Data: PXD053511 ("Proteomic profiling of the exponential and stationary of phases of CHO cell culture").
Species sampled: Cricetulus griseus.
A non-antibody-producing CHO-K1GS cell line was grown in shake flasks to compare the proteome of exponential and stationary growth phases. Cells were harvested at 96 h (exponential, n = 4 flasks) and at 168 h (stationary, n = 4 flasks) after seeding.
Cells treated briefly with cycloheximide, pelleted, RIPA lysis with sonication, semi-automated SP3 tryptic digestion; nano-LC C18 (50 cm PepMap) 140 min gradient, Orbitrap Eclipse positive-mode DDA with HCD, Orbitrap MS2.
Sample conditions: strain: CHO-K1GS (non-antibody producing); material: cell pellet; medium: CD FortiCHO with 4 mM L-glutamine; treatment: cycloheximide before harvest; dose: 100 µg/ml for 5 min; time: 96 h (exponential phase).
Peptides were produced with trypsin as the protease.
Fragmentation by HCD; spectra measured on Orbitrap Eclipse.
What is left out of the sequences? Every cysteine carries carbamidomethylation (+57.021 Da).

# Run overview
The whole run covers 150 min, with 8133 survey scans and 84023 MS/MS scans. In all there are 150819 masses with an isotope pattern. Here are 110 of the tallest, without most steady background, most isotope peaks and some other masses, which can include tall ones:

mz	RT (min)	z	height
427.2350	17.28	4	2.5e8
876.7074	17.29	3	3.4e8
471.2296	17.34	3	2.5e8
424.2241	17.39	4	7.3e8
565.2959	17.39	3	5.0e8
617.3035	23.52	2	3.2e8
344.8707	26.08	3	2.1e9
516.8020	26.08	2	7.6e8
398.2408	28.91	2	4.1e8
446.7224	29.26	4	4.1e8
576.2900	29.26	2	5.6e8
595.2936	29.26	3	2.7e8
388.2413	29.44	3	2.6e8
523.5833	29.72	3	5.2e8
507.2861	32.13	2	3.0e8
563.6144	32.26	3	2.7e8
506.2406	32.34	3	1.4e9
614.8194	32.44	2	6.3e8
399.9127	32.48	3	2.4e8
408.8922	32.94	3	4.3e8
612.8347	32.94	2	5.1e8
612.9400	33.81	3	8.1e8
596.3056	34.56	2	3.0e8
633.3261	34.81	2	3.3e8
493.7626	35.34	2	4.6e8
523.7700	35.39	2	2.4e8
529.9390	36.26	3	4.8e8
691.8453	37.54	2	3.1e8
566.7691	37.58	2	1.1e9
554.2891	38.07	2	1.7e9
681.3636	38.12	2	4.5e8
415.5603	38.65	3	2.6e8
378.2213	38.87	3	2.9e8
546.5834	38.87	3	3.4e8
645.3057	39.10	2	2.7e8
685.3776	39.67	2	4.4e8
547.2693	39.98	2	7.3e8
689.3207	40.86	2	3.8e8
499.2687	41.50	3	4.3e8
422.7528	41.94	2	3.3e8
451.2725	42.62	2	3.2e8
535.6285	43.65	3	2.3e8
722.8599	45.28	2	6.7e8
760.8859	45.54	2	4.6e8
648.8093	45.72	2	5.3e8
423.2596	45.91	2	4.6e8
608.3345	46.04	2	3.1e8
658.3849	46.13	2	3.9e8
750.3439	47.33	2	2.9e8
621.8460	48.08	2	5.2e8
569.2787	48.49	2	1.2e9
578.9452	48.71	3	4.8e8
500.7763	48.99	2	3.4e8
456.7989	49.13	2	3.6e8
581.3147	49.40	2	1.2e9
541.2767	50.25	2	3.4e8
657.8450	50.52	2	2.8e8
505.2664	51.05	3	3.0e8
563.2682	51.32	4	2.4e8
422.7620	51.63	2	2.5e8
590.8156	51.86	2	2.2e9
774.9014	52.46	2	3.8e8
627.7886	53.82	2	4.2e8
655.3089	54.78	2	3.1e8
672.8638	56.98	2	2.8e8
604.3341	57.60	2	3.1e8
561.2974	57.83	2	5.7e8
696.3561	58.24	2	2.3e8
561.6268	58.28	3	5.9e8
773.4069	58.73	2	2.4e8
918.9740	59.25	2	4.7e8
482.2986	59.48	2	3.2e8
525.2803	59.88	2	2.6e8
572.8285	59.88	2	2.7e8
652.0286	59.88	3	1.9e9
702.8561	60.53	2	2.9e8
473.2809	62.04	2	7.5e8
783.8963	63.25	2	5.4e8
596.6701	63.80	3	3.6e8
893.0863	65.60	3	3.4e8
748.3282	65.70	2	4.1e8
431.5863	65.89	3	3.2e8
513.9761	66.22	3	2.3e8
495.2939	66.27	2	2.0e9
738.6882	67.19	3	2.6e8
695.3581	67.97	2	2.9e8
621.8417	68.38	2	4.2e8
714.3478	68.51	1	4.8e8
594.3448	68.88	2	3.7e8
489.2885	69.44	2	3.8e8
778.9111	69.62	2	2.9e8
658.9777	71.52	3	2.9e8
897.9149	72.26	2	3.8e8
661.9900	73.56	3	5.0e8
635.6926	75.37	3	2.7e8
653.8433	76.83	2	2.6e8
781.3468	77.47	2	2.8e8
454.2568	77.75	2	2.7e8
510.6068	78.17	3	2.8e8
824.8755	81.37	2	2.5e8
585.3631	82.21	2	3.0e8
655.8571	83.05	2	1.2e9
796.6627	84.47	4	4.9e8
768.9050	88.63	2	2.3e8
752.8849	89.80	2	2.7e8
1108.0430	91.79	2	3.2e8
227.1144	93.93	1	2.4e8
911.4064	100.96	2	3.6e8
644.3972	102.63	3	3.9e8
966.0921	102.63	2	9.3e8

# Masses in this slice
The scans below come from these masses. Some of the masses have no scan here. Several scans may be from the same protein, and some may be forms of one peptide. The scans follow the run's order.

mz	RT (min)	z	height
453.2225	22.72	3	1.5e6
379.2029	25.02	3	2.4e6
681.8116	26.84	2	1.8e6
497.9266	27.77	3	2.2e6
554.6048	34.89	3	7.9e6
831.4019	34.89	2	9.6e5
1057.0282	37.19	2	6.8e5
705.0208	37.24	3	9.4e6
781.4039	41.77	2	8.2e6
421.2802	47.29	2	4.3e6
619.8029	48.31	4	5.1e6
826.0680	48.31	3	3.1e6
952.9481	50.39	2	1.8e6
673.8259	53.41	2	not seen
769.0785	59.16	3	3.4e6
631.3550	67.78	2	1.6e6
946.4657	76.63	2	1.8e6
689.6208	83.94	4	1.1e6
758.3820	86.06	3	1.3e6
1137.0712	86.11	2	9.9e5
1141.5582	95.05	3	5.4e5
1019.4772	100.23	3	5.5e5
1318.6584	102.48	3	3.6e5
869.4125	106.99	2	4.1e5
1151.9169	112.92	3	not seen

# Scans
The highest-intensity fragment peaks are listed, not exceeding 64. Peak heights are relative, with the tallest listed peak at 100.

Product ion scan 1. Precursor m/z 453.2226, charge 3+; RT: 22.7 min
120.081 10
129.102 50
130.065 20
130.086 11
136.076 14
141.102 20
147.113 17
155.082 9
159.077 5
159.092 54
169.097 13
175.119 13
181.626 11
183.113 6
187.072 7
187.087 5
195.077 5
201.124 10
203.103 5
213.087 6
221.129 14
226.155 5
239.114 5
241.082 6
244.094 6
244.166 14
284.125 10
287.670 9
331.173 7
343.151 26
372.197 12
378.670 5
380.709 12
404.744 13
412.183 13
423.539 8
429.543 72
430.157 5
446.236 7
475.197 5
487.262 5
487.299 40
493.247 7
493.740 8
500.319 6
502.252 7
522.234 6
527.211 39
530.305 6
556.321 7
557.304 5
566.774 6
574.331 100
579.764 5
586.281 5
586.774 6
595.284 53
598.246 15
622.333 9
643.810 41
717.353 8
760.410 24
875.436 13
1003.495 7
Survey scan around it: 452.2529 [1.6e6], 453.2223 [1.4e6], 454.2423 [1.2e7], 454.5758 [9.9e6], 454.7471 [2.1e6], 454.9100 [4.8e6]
Top hit: APGEQDWSSRPK, secure, 99%
Annotation: {"574.331": "y5", "429.543": "y11^3", "159.092": "W immonium", "595.284": "y10^2", "129.102": "y1-H2O", "643.810": "y11^2", "487.299": "y4", "527.211": "internal-PGEQD", "760.410": "y6", "141.102": "a2", "147.113": "y1", "598.246": "b6", "244.166": "y2", "169.097": "b2", "875.436": "y7", "412.183": "internal-PGEQ", "380.709": "y6^2", "372.197": "y6-NH3^2", "130.086": "y1-NH3", "284.125": "internal-PGE", "155.082": "internal-PG", "287.670": "y5^2", "493.740": "y8-NH3^2", "493.247": "y8-H2O^2", "1003.495": "y8", "502.252": "y8^2", "187.072": "internal-GE", "331.173": "internal-SSR", "556.321": "y5-H2O", "566.774": "y9^2", "586.774": "y10-NH3^2", "244.094": "internal-QD", "430.157": "internal-GEQD", "586.281": "y10-H2O^2", "159.077": "internal-GE-CO", "557.304": "y5-NH3", "226.155": "y2-H2O"}

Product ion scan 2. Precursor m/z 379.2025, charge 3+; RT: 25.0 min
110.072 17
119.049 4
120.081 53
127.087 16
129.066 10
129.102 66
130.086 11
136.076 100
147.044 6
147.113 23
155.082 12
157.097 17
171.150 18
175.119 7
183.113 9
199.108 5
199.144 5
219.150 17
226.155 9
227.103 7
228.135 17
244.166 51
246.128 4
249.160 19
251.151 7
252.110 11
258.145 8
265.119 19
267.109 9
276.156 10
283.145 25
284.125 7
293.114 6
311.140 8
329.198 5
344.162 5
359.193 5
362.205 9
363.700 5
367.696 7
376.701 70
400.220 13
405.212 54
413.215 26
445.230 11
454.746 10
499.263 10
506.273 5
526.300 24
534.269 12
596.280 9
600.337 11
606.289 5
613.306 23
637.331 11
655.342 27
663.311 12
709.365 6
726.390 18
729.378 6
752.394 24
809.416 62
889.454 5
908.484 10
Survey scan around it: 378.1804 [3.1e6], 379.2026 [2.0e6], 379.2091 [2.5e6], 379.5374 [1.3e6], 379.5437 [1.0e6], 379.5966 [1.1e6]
Top hit: VFYINHNTK, secure, 99%
Annotation: {"136.076": "Y immonium", "129.102": "y1-H2O", "120.081": "F immonium", "147.113": "y1", "613.306": "y5", "726.390": "y6", "110.072": "H immonium", "219.150": "a2", "130.086": "y1-NH3", "445.230": "y7^2", "637.331": "b5", "499.263": "y4", "362.205": "y3", "596.280": "y5-NH3", "709.365": "y6-NH3", "363.700": "y6^2", "889.454": "y7"}
Probably mixed in: AGVVGPELHEK, 3+, precursor 379.21. Ions: b2 129.066, b3 228.135, y2 276.156, y3 413.215, y4 526.300, y5 655.342, y6 752.394, y7 809.416, y8 908.484

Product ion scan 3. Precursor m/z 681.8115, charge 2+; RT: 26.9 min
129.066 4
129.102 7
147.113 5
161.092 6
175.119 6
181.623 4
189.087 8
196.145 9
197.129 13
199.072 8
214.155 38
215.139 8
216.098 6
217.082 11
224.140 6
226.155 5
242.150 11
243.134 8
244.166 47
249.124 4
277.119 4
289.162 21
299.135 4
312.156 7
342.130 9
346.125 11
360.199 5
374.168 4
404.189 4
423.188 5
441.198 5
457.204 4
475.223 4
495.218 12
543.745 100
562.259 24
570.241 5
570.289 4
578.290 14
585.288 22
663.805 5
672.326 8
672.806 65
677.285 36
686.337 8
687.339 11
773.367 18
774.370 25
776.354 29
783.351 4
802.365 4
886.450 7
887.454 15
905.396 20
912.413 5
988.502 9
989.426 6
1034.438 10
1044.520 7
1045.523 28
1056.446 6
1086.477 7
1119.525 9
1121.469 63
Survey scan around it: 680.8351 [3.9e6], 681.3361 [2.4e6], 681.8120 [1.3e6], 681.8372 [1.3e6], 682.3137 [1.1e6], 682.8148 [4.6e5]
Top hit: QISEEVDSADNR, secure, 99%
Annotation: {"672.806": "precursor-H2O^2", "1121.469": "y10", "214.155": "a2", "677.285": "y6", "776.354": "y7", "562.259": "y5", "289.162": "y2", "905.396": "y8", "242.150": "b2", "217.082": "internal-SE", "346.125": "internal-SEE", "1034.438": "y9", "686.337": "b6", "199.072": "internal-SE-H2O", "312.156": "b3-NH3", "175.119": "y1", "224.140": "b2-H2O", "1056.446": "b10-H2O", "570.241": "b5-NH3", "441.198": "b4-NH3", "404.189": "y3", "783.351": "b7-H2O", "475.223": "y4"}
Probably mixed in: TSQGTLSTPEDPK, 2+, precursor 680.83. Ions: y1 147.113, b2 189.087, y2 244.166, b4 374.168, y5 585.288, y7 773.367, y8 886.450, y10 1044.520

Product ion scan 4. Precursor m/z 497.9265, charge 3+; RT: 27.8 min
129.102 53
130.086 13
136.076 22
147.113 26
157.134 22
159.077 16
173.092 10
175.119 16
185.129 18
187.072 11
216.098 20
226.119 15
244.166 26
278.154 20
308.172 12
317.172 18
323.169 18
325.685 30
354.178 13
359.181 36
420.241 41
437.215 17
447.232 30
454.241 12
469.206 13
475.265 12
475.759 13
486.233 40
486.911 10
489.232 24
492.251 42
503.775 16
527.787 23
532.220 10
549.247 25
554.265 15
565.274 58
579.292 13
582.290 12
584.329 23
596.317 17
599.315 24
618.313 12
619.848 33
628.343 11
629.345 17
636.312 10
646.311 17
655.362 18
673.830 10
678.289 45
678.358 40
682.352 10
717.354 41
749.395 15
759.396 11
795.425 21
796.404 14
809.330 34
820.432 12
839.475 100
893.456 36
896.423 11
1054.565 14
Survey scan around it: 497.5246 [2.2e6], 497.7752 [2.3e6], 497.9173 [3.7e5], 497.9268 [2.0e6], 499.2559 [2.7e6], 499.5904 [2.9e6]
Top hit: KQNDIPNKFEMK, secure, 99%
Annotation: {"129.102": "y1-H2O", "492.251": "precursor-NH3^3", "486.233": "b4", "678.358": "b6-H2O", "893.456": "y7", "447.232": "y7^2", "147.113": "y1", "599.315": "b5", "278.154": "y2", "503.775": "y8^2", "554.265": "y4", "796.404": "y6", "130.086": "y1-NH3", "354.178": "b3-NH3", "469.206": "b4-NH3", "618.313": "y10^2", "582.290": "b5-NH3", "673.830": "y11-NH3^2"}

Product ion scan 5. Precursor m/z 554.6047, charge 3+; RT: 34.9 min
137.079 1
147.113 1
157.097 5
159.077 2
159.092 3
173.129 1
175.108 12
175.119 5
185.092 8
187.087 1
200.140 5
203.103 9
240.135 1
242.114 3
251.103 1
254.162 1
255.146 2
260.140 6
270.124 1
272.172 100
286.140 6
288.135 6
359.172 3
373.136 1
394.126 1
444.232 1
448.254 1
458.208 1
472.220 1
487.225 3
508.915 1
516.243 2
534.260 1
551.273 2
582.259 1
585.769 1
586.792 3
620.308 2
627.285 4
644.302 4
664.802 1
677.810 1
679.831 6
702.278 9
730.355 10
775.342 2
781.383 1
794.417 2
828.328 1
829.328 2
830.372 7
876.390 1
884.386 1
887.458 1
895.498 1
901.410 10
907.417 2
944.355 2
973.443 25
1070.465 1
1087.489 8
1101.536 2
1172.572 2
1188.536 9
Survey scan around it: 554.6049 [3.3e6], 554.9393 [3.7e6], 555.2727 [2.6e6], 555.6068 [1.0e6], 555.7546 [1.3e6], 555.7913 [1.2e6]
Top hit: TTTWAKPTMQEDPR, secure, 99%
Annotation: {"272.172": "y2", "973.443": "y8", "175.108": "a2", "730.355": "y12^2", "203.103": "b2", "702.278": "internal-PTMQED", "185.092": "b2-H2O", "288.135": "internal-TW", "286.140": "b3-H2O", "679.831": "y11^2", "260.140": "internal-TW-CO", "175.119": "y1", "200.140": "internal-AK", "644.302": "y5", "586.792": "y10^2", "359.172": "internal-TWA", "159.092": "W immonium", "487.225": "y8^2", "551.273": "y9^2", "255.146": "y2-NH3", "1172.572": "y10", "516.243": "y4", "1101.536": "y9", "775.342": "y6", "373.136": "internal-QED", "876.390": "y7", "254.162": "y2-H2O", "270.124": "internal-TW-H2O", "887.458": "b8", "444.232": "b8^2", "472.220": "b4-H2O", "458.208": "internal-PTMQ"}

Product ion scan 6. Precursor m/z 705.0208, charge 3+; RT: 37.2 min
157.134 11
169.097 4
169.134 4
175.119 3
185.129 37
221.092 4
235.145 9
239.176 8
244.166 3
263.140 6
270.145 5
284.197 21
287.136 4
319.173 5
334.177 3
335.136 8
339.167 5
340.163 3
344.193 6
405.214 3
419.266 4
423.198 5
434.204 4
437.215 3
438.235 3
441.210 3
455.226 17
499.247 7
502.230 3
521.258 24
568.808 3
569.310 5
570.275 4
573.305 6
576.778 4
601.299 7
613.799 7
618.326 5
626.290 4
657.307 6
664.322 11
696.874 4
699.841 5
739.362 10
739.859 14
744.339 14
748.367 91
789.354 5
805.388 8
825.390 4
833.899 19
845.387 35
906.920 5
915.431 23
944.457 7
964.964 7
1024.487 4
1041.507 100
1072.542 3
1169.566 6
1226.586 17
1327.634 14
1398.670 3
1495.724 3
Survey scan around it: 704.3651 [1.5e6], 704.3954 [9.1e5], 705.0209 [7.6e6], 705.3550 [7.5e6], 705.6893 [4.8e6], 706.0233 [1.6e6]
Top hit: LAVYGNPATGQPVTSSNHSGR, secure, 99%
Annotation: {"1041.507": "y10", "748.367": "y15^2", "185.129": "b2", "845.387": "y8", "521.258": "y10^2", "915.431": "y18^2", "284.197": "b3", "833.899": "y17^2", "455.226": "internal-PATGQ", "1226.586": "y12", "739.859": "y15-NH3^2", "744.339": "y7", "1327.634": "y13", "664.322": "y13^2", "157.134": "a2", "739.362": "y15-H2O^2", "235.145": "internal-VY-CO", "335.136": "internal-YGN", "805.388": "y16^2", "601.299": "b6-NH3", "964.964": "y19^2", "944.457": "y9", "613.799": "y12^2", "657.307": "y6", "1169.566": "y11", "263.140": "internal-VY", "618.326": "b6", "699.841": "y14^2", "319.173": "y3", "270.145": "internal-PAT", "906.920": "y18-NH3^2", "423.198": "y8^2", "576.778": "y11-NH3^2", "169.097": "internal-PA", "1024.487": "y10-NH3", "287.136": "internal-TGQ", "825.390": "y17-NH3^2", "570.275": "y5", "434.204": "internal-VYGN", "221.092": "internal-YG", "1495.724": "y15", "1072.542": "b11", "1398.670": "y14", "175.119": "y1", "340.163": "internal-GNPA", "334.177": "internal-AVY"}

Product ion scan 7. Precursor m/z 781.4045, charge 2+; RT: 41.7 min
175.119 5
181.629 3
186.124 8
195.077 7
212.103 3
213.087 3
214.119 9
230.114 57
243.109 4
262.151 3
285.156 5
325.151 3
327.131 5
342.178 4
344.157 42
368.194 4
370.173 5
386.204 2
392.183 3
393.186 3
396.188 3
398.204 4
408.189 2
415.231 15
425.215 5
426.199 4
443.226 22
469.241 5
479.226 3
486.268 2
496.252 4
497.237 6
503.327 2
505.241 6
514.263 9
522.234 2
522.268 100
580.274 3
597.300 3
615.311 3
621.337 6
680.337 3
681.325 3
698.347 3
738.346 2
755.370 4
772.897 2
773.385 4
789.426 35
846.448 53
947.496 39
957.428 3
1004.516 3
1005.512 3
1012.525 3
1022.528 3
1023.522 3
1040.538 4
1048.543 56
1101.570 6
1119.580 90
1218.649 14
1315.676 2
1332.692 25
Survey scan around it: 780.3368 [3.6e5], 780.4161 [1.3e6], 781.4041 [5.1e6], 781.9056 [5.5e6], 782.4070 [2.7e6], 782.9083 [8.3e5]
Top hit: TQNVATTGPAVPYSR, secure, 99%
Annotation: {"522.268": "y4", "1119.580": "y11", "230.114": "b2", "1048.543": "y10", "846.448": "y8", "344.157": "b3", "947.496": "y9", "789.426": "y7", "1332.692": "y13", "443.226": "b4", "415.231": "a4", "1218.649": "y12", "214.119": "internal-NV", "514.263": "b5", "186.124": "internal-NV-CO", "1101.570": "y11-H2O", "505.241": "y4-NH3", "621.337": "y5", "497.237": "b5-NH3", "175.119": "y1", "425.215": "y3", "285.156": "internal-NVA", "327.131": "b3-NH3", "496.252": "b5-H2O", "342.178": "internal-QNV", "755.370": "b8-H2O", "243.109": "internal-QN", "773.385": "b8", "426.199": "b4-NH3", "1040.538": "b11", "615.311": "b6", "698.347": "b7-H2O", "597.300": "b6-H2O", "212.103": "b2-H2O", "1022.528": "b11-H2O", "213.087": "b2-NH3", "262.151": "y2", "408.189": "y3-NH3", "486.268": "a5", "772.897": "precursor-NH3^2", "386.204": "internal-NVAT", "1315.676": "y13-NH3"}

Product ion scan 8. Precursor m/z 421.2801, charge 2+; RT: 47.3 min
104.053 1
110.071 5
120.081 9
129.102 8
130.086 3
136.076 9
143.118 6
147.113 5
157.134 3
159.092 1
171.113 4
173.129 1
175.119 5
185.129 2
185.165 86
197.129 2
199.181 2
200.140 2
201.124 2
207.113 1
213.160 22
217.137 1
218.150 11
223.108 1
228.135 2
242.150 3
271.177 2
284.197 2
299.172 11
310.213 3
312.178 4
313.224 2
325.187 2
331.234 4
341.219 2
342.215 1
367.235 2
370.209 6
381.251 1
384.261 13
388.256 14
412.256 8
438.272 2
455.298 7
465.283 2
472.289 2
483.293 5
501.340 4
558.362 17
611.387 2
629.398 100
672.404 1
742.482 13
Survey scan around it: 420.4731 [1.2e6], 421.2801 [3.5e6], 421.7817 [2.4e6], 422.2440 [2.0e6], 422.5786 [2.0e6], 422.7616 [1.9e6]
Top hit: VIAGIGLAK, secure, 99%
Annotation: {"629.398": "y7", "185.165": "a2", "213.160": "b2", "558.362": "y6", "388.256": "y4", "742.482": "y8", "218.150": "y2", "299.172": "internal-AGIG", "129.102": "y1-H2O", "143.118": "internal-GI-CO", "147.113": "y1", "501.340": "y5", "331.234": "y3", "171.113": "internal-GI", "242.150": "internal-IAG", "130.086": "y1-NH3", "157.134": "internal-IA-CO", "341.219": "b4", "200.140": "y2-H2O", "185.129": "internal-IA", "228.135": "internal-GIG", "201.124": "y2-NH3", "313.224": "y3-H2O", "284.197": "b3"}

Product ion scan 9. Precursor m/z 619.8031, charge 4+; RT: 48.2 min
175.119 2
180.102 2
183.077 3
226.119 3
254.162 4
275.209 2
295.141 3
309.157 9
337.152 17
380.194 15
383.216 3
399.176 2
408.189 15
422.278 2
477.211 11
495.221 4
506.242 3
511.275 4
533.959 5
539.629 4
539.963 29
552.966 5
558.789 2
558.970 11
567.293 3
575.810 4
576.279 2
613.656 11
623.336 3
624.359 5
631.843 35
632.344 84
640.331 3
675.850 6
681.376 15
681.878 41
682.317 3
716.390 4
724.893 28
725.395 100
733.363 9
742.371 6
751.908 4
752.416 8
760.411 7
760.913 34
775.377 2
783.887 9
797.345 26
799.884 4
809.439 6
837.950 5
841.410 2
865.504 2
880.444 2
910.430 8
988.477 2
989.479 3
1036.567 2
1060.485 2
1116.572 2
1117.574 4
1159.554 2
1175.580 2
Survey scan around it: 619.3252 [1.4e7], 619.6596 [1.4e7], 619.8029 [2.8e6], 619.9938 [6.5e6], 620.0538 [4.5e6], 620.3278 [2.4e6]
Top hit: RPSPEDDLTDAENGNIQLQAHR, secure, 99%
Annotation: {"797.345": "b7", "733.363": "y13^2", "783.887": "y14^2", "752.416": "y6", "910.430": "b8", "675.850": "y12^2", "624.359": "y5", "511.275": "y4", "575.810": "y10^2", "254.162": "b2", "640.331": "y11^2", "506.242": "b9^2", "567.293": "b5", "383.216": "y3", "682.317": "b6", "865.504": "y7", "775.377": "y14-NH3^2", "1036.567": "y9", "399.176": "b7^2", "175.119": "y1"}

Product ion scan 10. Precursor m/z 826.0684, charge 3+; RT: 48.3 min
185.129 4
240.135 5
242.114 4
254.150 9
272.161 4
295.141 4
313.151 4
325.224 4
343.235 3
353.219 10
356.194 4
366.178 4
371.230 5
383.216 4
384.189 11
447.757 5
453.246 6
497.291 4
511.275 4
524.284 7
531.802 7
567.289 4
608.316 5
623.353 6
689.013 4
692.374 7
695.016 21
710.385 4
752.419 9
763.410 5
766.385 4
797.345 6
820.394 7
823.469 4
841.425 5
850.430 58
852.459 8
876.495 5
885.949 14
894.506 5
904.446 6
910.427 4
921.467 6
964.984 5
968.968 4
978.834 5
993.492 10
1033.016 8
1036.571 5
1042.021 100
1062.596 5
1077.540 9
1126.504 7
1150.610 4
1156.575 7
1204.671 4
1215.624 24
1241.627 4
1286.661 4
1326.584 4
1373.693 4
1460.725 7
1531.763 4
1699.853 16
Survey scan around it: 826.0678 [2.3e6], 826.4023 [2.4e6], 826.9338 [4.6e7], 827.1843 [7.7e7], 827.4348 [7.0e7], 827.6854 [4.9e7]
Same neutral mass as scan 9, at another charge and at about the same time. The peaks in common include scan 9's b5, b7, b8, y3, y4, y6 and y9.
Top hit: RPSPEDDLTDAENGNIQLQAHR, probable, 90%
Annotation: {"752.419": "y6", "820.394": "precursor-NH3^3", "1126.504": "b10", "797.345": "b7", "1036.571": "y9", "511.275": "y4", "1326.584": "b12", "910.427": "b8", "1150.610": "y10", "383.216": "y3", "567.289": "b5"}
Probably mixed in: LASVPAGGAVAVSAAPGSAAPAASSAPAAAEEKKDEK, 4+, precursor 826.93. Ions: b2 185.129, b3 272.161, b4 371.230, b10 823.469, b11 894.506, y11 1215.624, y12 1286.661, y13 1373.693, y14 1460.725, y15 1531.763, y17 1699.853

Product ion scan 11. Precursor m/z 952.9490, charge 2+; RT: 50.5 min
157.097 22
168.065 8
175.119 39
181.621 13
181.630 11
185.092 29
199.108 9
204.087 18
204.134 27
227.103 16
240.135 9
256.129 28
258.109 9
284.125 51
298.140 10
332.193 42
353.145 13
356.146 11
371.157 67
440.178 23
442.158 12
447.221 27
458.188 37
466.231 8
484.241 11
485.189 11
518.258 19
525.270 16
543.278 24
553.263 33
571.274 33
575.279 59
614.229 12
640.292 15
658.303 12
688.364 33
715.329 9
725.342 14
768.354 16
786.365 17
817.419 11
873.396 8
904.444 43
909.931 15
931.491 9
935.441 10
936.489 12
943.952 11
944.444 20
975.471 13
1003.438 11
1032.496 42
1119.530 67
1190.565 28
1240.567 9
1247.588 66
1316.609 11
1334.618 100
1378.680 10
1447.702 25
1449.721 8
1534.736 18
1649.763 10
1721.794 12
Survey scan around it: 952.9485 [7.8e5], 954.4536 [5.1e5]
Top hit: SPADSLSGASGASELGADGAGK, secure, 99%
Annotation: {"1334.618": "y16", "371.157": "b4", "1119.530": "y13", "1247.588": "y15", "575.279": "y7", "284.125": "internal-PAD", "904.444": "y10", "332.193": "y4", "1032.496": "y12", "458.188": "b5", "688.364": "y8", "571.274": "b6", "553.263": "b6-H2O", "185.092": "b2", "1190.565": "y14", "256.129": "b3", "204.134": "y2", "447.221": "y5", "1447.702": "y17", "543.278": "a6", "440.178": "b5-H2O", "157.097": "a2", "518.258": "y6", "1534.736": "y18", "786.365": "b9", "768.354": "b9-H2O", "640.292": "b7-H2O", "353.145": "b4-H2O", "975.471": "y11", "658.303": "b7", "1316.609": "y16-H2O", "484.241": "internal-PADSL", "1649.763": "y19", "715.329": "b8", "873.396": "b10"}

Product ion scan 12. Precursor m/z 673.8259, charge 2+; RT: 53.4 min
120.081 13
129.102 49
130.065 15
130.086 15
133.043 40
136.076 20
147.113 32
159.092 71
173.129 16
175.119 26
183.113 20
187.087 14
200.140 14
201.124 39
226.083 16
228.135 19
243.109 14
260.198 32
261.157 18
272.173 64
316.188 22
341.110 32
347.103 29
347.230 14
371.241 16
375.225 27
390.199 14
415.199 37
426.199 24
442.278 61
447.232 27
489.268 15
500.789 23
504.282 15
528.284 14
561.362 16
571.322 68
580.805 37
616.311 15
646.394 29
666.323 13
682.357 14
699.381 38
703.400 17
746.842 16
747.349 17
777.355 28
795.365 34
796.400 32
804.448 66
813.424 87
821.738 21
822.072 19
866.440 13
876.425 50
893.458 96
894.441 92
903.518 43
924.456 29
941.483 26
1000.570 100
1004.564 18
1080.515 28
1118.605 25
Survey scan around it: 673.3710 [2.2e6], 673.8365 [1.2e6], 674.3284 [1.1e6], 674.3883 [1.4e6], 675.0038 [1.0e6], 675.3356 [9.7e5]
Relative to scan 4, the neutral mass is about 145.12 Da lighter. Shared peaks include scan 4's y1, y6, y7 and y7^2. Moved by the same mass: scan 4's b4 to 341.110 (b3 here).
Top hit: [-17.0265]-QNDIPNKFEMK, secure, 99%
Annotation: {"893.458": "y7", "876.425": "y7-NH3", "129.102": "y1-H2O", "147.113": "y1", "341.110": "b3", "796.400": "y6", "447.232": "y7^2", "226.083": "b2", "130.086": "y1-NH3", "682.357": "y5", "120.081": "F immonium"}
Probably mixed in: EVSLHNDVWQNQEAVPR, 3+, precursor 674.33. Ions: y1 175.119, y2 272.173, y3 371.241, y4 442.278, y5 571.322, y6 699.381, b7 795.365, y7 813.424, y8 941.483, b9 1080.515

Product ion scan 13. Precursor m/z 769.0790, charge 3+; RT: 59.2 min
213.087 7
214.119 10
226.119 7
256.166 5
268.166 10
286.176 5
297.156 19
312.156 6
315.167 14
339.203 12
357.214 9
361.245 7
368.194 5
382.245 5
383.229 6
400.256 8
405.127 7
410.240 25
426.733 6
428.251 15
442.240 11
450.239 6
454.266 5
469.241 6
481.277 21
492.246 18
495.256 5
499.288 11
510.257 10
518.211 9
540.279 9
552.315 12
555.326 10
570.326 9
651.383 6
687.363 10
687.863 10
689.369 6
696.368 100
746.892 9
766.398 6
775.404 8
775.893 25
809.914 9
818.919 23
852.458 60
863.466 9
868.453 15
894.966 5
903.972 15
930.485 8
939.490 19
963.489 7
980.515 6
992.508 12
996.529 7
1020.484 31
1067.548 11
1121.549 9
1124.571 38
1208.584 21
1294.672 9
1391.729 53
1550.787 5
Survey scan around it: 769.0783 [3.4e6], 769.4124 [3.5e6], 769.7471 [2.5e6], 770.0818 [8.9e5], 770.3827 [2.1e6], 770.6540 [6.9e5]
Top hit: AAATLAAVSGTPGLGSQPAELGTHK, secure, 99%
Annotation: {"696.368": "y14^2", "852.458": "y8", "1391.729": "y14", "1124.571": "y11", "410.240": "b5-H2O", "818.919": "y17^2", "481.277": "b6-H2O", "939.490": "y20^2", "297.156": "b4-H2O", "868.453": "y18^2", "903.972": "y19^2", "428.251": "b5", "315.167": "b4", "552.315": "b7-H2O", "499.288": "b6", "442.240": "y4", "1067.548": "y10", "214.119": "b3", "268.166": "internal-PGL", "555.326": "y5", "687.863": "y14-H2O^2 13C", "687.363": "y14-H2O^2", "570.326": "b7", "357.214": "internal-AATL", "540.279": "internal-PGLGSQ", "1294.672": "y13", "809.914": "y17-H2O^2", "746.892": "y15^2", "400.256": "a5", "775.404": "y16^2", "930.485": "y20-H2O^2", "963.489": "y9-NH3", "226.119": "internal-QP", "766.398": "y16-H2O^2", "426.733": "y8^2", "651.383": "b8-H2O", "980.515": "y9", "894.966": "y19-H2O^2", "256.166": "internal-LAA", "286.176": "internal-ATL", "368.194": "y3-NH3"}

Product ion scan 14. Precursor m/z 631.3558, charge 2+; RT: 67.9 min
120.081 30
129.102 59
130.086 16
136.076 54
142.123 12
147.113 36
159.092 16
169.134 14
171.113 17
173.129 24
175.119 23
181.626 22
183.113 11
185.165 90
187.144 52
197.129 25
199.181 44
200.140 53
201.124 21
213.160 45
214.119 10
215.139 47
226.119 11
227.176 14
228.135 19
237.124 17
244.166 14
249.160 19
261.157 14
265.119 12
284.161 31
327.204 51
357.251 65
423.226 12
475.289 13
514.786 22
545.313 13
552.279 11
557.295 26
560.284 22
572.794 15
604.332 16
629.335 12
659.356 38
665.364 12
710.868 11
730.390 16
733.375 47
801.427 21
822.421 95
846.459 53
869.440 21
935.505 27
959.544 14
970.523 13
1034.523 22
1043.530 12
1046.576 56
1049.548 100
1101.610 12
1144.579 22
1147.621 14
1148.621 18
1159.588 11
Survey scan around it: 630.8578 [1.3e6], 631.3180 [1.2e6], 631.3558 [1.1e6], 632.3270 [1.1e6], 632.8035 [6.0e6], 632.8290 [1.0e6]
Top hit: LVNIYNGMPLK, secure, 99%
Annotation: {"1049.548": "y9", "822.421": "y7", "185.165": "a2", "357.251": "y3", "129.102": "y1-H2O", "136.076": "Y immonium", "327.204": "b3", "213.160": "b2", "659.356": "y6", "147.113": "y1", "935.505": "y8", "1148.621": "y10", "130.086": "y1-NH3", "545.313": "y5"}
Probably mixed in: LTSLLEETLNK, 2+, precursor 630.86. Ions: b2 215.139, y2 261.157, y4 475.289, y5 604.332, y6 733.375, y7 846.459, y8 959.544, y9 1046.576, y10 1147.621

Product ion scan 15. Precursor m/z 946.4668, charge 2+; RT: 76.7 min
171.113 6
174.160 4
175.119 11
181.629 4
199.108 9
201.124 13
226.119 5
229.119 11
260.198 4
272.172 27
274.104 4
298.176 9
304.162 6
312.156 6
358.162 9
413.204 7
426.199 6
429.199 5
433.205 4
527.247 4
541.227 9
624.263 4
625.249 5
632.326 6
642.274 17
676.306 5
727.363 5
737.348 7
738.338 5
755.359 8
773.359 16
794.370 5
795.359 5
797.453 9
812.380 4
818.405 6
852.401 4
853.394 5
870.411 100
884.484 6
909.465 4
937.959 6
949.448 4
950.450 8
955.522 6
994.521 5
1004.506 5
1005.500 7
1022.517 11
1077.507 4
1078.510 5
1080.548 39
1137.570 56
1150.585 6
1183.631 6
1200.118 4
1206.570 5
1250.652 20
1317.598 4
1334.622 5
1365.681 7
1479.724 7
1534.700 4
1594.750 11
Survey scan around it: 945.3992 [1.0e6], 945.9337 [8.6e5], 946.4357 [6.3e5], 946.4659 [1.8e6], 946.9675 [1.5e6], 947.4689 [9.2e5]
Top hit: TPVDNDLGPLPPGWEER, secure, 99%
Annotation: {"870.411": "y7", "1137.570": "y10", "1080.548": "y9", "1250.652": "y11", "642.274": "b6", "773.359": "y6", "201.124": "internal-DL-CO", "229.119": "internal-DL", "175.119": "y1", "1594.750": "y14", "1022.517": "b10", "541.227": "internal-PVDND", "298.176": "b3", "199.108": "b2", "755.359": "b7", "413.204": "b4", "737.348": "b7-H2O", "1365.681": "y12", "1479.724": "y13", "937.959": "precursor-NH3^2", "312.156": "internal-PVD", "304.162": "y2", "171.113": "a2", "426.199": "internal-PVDN", "625.249": "b6-NH3", "676.306": "y5", "727.363": "a7", "1004.506": "b10-H2O", "738.338": "b7-NH3", "994.521": "a10", "795.359": "b8-NH3", "794.370": "b8-H2O", "812.380": "b8", "624.263": "b6-H2O", "852.401": "y7-H2O", "433.205": "y3", "527.247": "b5"}
Probably mixed in: LPQTVTTLSDVEDQKDLASPVSPELR, 3+, precursor 946.83. Ions: y7 797.453, y8 884.484, y9 955.522, y11 1183.631

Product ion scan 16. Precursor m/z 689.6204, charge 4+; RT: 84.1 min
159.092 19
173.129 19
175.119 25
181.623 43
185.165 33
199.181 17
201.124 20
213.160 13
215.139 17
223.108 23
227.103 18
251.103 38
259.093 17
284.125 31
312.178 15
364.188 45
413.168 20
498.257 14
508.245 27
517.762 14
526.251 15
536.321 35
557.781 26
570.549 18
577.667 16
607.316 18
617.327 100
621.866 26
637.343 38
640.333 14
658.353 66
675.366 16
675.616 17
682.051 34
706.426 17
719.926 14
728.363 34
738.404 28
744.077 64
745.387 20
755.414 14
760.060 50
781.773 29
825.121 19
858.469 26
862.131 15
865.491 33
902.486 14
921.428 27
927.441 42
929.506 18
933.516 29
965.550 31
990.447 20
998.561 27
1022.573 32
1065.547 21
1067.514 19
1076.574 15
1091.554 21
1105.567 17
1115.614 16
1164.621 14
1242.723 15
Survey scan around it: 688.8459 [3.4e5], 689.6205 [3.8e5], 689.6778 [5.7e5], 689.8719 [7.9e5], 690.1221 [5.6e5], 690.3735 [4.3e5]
Top hit: GPEELWNSLGPHPVPVIFKPQTANK, probable, 90%
Annotation: {"658.353": "y6", "744.077": "y20^3", "682.051": "y19^3", "865.491": "y16^2", "1022.573": "y19^2", "965.550": "y18^2", "284.125": "b3", "781.773": "y21^3", "933.516": "y8", "508.245": "b5-H2O", "621.866": "y11^2", "413.168": "b4", "159.092": "W immonium", "675.616": "y24^4 13C", "675.366": "y24^4", "1115.614": "y20^2", "1242.723": "y11", "526.251": "b5", "719.926": "y13^2", "498.257": "a5"}

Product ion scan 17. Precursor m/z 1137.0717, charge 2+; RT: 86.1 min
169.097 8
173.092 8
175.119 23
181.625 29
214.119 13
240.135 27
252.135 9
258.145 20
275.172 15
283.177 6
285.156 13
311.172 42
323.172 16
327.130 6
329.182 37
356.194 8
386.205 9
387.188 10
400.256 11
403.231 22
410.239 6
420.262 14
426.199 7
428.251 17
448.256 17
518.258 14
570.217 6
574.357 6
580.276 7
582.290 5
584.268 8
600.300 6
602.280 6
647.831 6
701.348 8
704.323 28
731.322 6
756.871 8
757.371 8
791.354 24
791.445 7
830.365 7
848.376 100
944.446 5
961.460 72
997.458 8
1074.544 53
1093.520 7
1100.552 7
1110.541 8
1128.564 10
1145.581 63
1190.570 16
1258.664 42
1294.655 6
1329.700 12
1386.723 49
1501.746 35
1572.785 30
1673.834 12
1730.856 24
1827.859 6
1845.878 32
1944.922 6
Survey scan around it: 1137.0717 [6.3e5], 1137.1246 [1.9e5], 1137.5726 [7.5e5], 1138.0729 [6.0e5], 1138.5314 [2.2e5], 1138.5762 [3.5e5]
Top hit: GVTAVDGTANGALALLGSGEDQGAK with an M+1 precursor, probable, 90%
Annotation: {"848.376": "y9", "961.460": "y10", "1145.581": "y12", "1074.544": "y11", "1386.723": "y15", "311.172": "b4-H2O", "1258.664": "y13", "329.182": "b4", "704.323": "y7", "240.135": "b3-H2O", "791.354": "y8", "403.231": "y4", "258.145": "b3", "428.251": "b5", "275.172": "y3", "518.258": "y5", "1329.700": "y14", "400.256": "a5", "1128.564": "y12-NH3", "387.188": "internal-TAVD", "386.205": "y4-NH3", "173.092": "internal-TA", "1110.541": "b13-NH3", "997.458": "b12-NH3", "701.348": "b8", "356.194": "internal-NGAL", "830.365": "y9-H2O", "410.239": "b5-H2O", "1294.655": "b15-NH3", "600.300": "b7", "1827.859": "y20-NH3", "582.290": "b7-H2O"}

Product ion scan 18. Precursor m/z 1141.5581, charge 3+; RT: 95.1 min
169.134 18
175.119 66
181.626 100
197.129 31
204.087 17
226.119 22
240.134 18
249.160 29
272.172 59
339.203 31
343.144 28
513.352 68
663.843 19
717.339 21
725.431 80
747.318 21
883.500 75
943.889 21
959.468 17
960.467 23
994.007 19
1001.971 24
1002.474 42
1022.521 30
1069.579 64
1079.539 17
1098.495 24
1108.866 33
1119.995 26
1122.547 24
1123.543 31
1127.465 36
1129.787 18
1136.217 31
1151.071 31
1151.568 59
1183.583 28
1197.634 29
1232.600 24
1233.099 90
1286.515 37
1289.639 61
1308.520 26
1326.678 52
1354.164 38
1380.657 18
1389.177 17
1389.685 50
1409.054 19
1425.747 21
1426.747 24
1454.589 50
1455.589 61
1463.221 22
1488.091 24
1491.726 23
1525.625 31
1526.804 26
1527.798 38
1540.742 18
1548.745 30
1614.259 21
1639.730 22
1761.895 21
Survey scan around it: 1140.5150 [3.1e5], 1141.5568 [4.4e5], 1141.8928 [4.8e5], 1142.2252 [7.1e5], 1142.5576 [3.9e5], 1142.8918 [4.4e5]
Top hit: VPMNGFAELYGSNGPQSFTVEQWGTPDKLPR, secure, 99%
Annotation: {"725.431": "y6", "883.500": "y8", "513.352": "y4", "175.119": "y1", "1069.579": "y9", "272.172": "y2", "1151.568": "y21^2 13C", "1326.678": "y11", "1389.685": "y25^2 13C", "1527.798": "y13 13C", "197.129": "b2", "1151.071": "y21^2", "1197.634": "y10", "343.144": "internal-PMN", "1526.804": "y13", "1426.747": "y12 13C", "1232.600": "y22^2", "1425.747": "y12", "717.339": "b7", "663.843": "y11^2", "169.134": "a2", "1380.657": "y25-NH3^2", "1389.177": "y25^2", "959.468": "b9"}

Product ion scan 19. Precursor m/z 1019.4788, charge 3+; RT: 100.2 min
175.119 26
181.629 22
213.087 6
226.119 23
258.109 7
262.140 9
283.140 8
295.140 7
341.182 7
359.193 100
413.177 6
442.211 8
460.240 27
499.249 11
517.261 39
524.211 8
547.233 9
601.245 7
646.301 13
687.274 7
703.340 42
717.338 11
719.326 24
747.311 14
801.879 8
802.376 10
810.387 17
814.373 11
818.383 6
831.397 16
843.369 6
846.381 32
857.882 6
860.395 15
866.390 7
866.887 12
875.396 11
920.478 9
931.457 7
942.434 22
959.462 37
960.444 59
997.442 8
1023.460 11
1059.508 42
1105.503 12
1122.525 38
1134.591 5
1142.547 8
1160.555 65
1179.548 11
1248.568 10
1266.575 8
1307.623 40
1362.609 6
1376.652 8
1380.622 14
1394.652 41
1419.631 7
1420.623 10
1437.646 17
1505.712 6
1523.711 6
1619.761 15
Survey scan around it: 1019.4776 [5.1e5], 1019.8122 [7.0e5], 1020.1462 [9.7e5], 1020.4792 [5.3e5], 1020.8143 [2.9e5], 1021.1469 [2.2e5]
Against scan 18, the neutral mass is about 366.24 Da lighter. Recurring here: that scan's b7 and b9. Moved by the same mass: that scan's y6 to 359.193 (y3 here), y8 to 517.261 (y5 here), y9 to 703.340 (y6 here), y10 to 831.397 (y7 here), y11 to 960.444 (y8 here).
Top hit: VPMNGFAELYGSNGPQSFTVEQWGTPDK, secure, 98%
Annotation: {"359.193": "y3", "1160.555": "y10", "960.444": "y8", "1059.508": "y9", "703.340": "y6", "1394.652": "y12", "1307.623": "y11", "517.261": "y5", "1122.525": "b10", "959.462": "b9", "846.381": "b8", "460.240": "y4", "226.119": "internal-PQ", "942.434": "b9-NH3", "1437.646": "b14", "810.387": "y14^2", "831.397": "y7", "1619.761": "y14", "1380.622": "b13", "646.301": "b6", "1105.503": "b10-NH3", "1179.548": "b11", "499.249": "y5-H2O", "717.338": "b7", "814.373": "y7-NH3", "1420.623": "b14-NH3", "802.376": "y14-NH3^2 13C", "1248.568": "b12-H2O", "547.233": "internal-PMNGF", "262.140": "y2", "1142.547": "y10-H2O", "1376.652": "y12-H2O", "1266.575": "b12", "442.211": "b4", "283.140": "internal-GPQ", "801.879": "y14-NH3^2", "258.109": "internal-EQ", "1419.631": "b14-H2O", "341.182": "y3-H2O", "1362.609": "b13-H2O", "213.087": "internal-PD", "818.383": "a8"}

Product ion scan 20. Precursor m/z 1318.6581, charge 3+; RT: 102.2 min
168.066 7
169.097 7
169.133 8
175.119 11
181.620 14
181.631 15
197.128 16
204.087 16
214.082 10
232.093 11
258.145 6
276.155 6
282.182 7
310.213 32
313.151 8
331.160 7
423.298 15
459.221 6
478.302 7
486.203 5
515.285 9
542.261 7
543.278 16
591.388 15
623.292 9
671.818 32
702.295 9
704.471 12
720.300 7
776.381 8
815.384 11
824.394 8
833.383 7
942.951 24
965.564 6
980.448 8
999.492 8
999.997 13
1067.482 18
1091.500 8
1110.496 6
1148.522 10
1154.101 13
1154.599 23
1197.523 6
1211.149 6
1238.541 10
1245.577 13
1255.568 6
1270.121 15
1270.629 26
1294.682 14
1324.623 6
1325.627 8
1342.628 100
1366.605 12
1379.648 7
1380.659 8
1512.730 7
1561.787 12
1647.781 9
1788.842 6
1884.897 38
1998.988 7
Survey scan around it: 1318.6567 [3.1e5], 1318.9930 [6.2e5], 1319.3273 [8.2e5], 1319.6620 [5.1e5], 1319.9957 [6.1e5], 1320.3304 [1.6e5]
Top hit: SGSVQTCIFEEQPALPVLLPTSSGLPPGWEEKQDEK, secure, 99%
Annotation: {"1342.628": "y11", "1884.897": "y17", "671.818": "y11^2", "310.213": "internal-LPV", "1270.629": "y34^3", "942.951": "y17^2", "1154.599": "y21^2 13C", "543.278": "internal-PTSSGL", "197.128": "internal-PV", "423.298": "internal-LPVL", "591.388": "internal-PALPVL", "1294.682": "y24^2", "1245.577": "y10", "1154.101": "y21^2", "999.997": "y18^2 13C", "1366.605": "b12", "232.093": "b3", "1148.522": "y9", "214.082": "b3-H2O", "1238.541": "b11", "623.292": "y10^2", "1647.781": "b15", "702.295": "b7-H2O", "313.151": "b4-H2O", "999.492": "y18^2", "980.448": "b9", "1091.500": "y8", "169.133": "internal-PV-CO", "1325.627": "y11-H2O 13C", "776.381": "y6", "169.097": "internal-PA", "282.182": "internal-PAL", "331.160": "b4", "478.302": "internal-PALPV", "1512.730": "y13", "542.261": "b6-H2O", "720.300": "b7", "833.383": "b8", "459.221": "b5", "1324.623": "y11-H2O", "258.145": "y2-H2O", "276.155": "y2"}

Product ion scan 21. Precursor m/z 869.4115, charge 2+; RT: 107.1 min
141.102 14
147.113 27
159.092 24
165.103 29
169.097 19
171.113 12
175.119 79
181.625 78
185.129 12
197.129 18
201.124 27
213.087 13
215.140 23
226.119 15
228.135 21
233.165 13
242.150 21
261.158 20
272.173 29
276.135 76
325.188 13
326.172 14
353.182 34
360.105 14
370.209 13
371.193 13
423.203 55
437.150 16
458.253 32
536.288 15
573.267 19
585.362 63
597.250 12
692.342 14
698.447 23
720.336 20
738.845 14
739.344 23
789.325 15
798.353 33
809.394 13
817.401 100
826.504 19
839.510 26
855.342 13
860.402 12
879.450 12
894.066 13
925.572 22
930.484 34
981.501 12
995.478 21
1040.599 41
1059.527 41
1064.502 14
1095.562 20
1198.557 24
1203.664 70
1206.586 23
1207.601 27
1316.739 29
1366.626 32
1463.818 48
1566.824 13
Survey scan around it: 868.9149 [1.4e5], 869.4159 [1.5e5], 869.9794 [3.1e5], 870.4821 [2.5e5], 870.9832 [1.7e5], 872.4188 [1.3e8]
Top hit: ELQCFELPFDWPR with an M+1 precursor, secure, 99%
Annotation: {"817.401": "y6", "175.119": "y1", "1059.527": "y8", "930.484": "y7", "353.182": "b3-H2O", "458.253": "y3", "1366.626": "y10", "272.173": "y2", "159.092": "W immonium", "1206.586": "y9", "739.344": "y11-H2O^2 13C", "215.140": "a2", "437.150": "internal-CFE", "789.325": "b6-H2O", "738.845": "y11-H2O^2", "371.193": "b3", "860.402": "precursor-NH3^2"}

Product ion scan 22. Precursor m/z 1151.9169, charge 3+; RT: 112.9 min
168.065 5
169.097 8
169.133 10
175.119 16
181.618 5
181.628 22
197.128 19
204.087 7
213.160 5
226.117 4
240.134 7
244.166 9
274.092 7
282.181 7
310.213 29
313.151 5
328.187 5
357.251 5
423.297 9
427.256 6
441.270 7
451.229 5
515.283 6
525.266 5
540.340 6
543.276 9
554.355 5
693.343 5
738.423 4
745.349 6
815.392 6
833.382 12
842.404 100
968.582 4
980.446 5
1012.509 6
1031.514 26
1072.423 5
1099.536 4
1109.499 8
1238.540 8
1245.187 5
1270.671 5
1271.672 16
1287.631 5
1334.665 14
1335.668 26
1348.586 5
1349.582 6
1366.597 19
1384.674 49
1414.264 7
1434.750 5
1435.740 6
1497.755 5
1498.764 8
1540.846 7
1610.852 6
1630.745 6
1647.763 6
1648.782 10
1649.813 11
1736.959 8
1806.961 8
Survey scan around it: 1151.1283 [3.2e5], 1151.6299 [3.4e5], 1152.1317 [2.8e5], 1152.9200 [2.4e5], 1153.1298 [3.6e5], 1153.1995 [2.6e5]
Against scan 20, this peptide measures about 500.22 Da lighter. Recurring here: scan 20's b8, b9, b11, b12 and b15. Moved by the same mass: scan 20's y10 to 745.349 (y6 here), y11 to 842.404 (y7 here), y13 to 1012.509 (y9 here), y17 to 1384.674 (y13 here).
Top hit: SGSVQTCIFEEQPALPVLLPTSSGLPPGWEEK, probable, 90%
Annotation: {"842.404": "y7", "1384.674": "y13", "310.213": "internal-LPV", "1366.597": "b12", "197.128": "internal-PV", "833.382": "b8", "169.133": "internal-PV-CO", "423.297": "internal-LPVL", "543.276": "internal-PTSSGL", "1238.540": "b11", "1806.961": "y17", "1109.499": "b10", "169.097": "internal-PA", "1498.764": "y14 13C", "282.181": "internal-PAL", "1610.852": "y15", "1630.745": "b15-NH3", "1647.763": "b15", "745.349": "y6", "1012.509": "y9", "1349.582": "b12-NH3", "1287.631": "y12", "1497.755": "y14", "980.446": "b9", "1348.586": "b12-H2O", "313.151": "b4-H2O", "1099.536": "y10", "226.117": "internal-QP"}
Probably mixed in: VLVDILSQVPESM[+15.9949]FQEILPK, 2+, precursor 1151.13. Ions: b2 213.160, y2 244.166, y3 357.251, b4 427.256, b5 540.340, y11 1334.665

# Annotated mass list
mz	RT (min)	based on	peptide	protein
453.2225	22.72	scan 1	APGEQDWSSRPK	Irf2bp2
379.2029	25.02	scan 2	VFYINHNTK	E3 ubiquitin-protein ligase (A0A8C2N3Q8)
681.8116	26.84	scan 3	QISEEVDSADNR	E3 ubiquitin-protein ligase (A0A8C2N3Q8)
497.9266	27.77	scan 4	KQNDIPNKFEMK	E3 ubiquitin-protein ligase (A0A8C2N3Q8)
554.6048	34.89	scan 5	TTTWAKPTMQEDPR	E3 ubiquitin-protein ligase (A0A8C2N3Q8)
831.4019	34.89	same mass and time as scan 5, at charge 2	TTTWAKPTMQEDPR	E3 ubiquitin-protein ligase (A0A8C2N3Q8)
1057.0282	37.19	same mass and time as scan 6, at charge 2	LAVYGNPATGQPVTSSNHSGR	E3 ubiquitin-protein ligase (A0A8C2N3Q8)
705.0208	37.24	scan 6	LAVYGNPATGQPVTSSNHSGR	E3 ubiquitin-protein ligase (A0A8C2N3Q8)
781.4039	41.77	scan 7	TQNVATTGPAVPYSR	E3 ubiquitin-protein ligase (A0A8C2N3Q8)
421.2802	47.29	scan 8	VIAGIGLAK	E3 ubiquitin-protein ligase (A0A8C2N3Q8)
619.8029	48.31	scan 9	RPSPEDDLTDAENGNIQLQAHR	E3 ubiquitin-protein ligase (A0A8C2N3Q8)
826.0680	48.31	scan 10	RPSPEDDLTDAENGNIQLQAHR	E3 ubiquitin-protein ligase (A0A8C2N3Q8)
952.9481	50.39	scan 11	SPADSLSGASGASELGADGAGK	Irf2bp2
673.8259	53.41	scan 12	[-17.0265]-QNDIPNKFEMK	E3 ubiquitin-protein ligase (A0A8C2N3Q8)
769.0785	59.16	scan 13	AAATLAAVSGTPGLGSQPAELGTHK	Irf2bp2
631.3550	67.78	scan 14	LVNIYNGMPLK	Exostosin-like 2 (A0A8C2N4K5)
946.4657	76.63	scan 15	TPVDNDLGPLPPGWEER	E3 ubiquitin-protein ligase (A0A8C2N3Q8)
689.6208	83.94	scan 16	GPEELWNSLGPHPVPVIFKPQTANK	Exostosin-like 2 (A0A8C2N4K5)
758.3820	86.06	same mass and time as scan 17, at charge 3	GVTAVDGTANGALALLGSGEDQGAK with an M+1 precursor	Slc1a5
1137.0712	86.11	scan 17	GVTAVDGTANGALALLGSGEDQGAK with an M+1 precursor	Slc1a5
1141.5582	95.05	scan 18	VPMNGFAELYGSNGPQSFTVEQWGTPDKLPR	E3 ubiquitin-protein ligase (A0A8C2N3Q8)
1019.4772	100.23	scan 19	VPMNGFAELYGSNGPQSFTVEQWGTPDK	E3 ubiquitin-protein ligase (A0A8C2N3Q8)
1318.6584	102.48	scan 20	SGSVQTCIFEEQPALPVLLPTSSGLPPGWEEKQDEK	E3 ubiquitin-protein ligase (A0A8C2N3Q8)
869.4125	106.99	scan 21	ELQCFELPFDWPR with an M+1 precursor	Kmt2d
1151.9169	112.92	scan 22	SGSVQTCIFEEQPALPVLLPTSSGLPPGWEEK	E3 ubiquitin-protein ligase (A0A8C2N3Q8)

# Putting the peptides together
- Scans 1, 11 and 13: 3 peptides of Interferon regulatory factor 2-binding protein 2 isoform X2 (Irf2bp2, A0A9J7FHM3). These scans cover residues 198-222, 249-270 and 273-284 of its 568 residues.
- Scans 2, 3, 4, 5, 6, 7, 8, 9, 10, 12, 15, 18, 19, 20 and 22: 14 peptides of E3 ubiquitin-protein ligase (A0A8C2N3Q8). These scans cover residues 81-89, 277-298, 305-316, 360-416, 428-441, 452-468, 475-483, 492-506, 521-532 and 819-849 of its 886 residues.
- Scans 14 and 16: 2 peptides of Exostosin-like 2 (A0A8C2N4K5). These scans cover residues 107-131 and 300-310 of its 330 residues.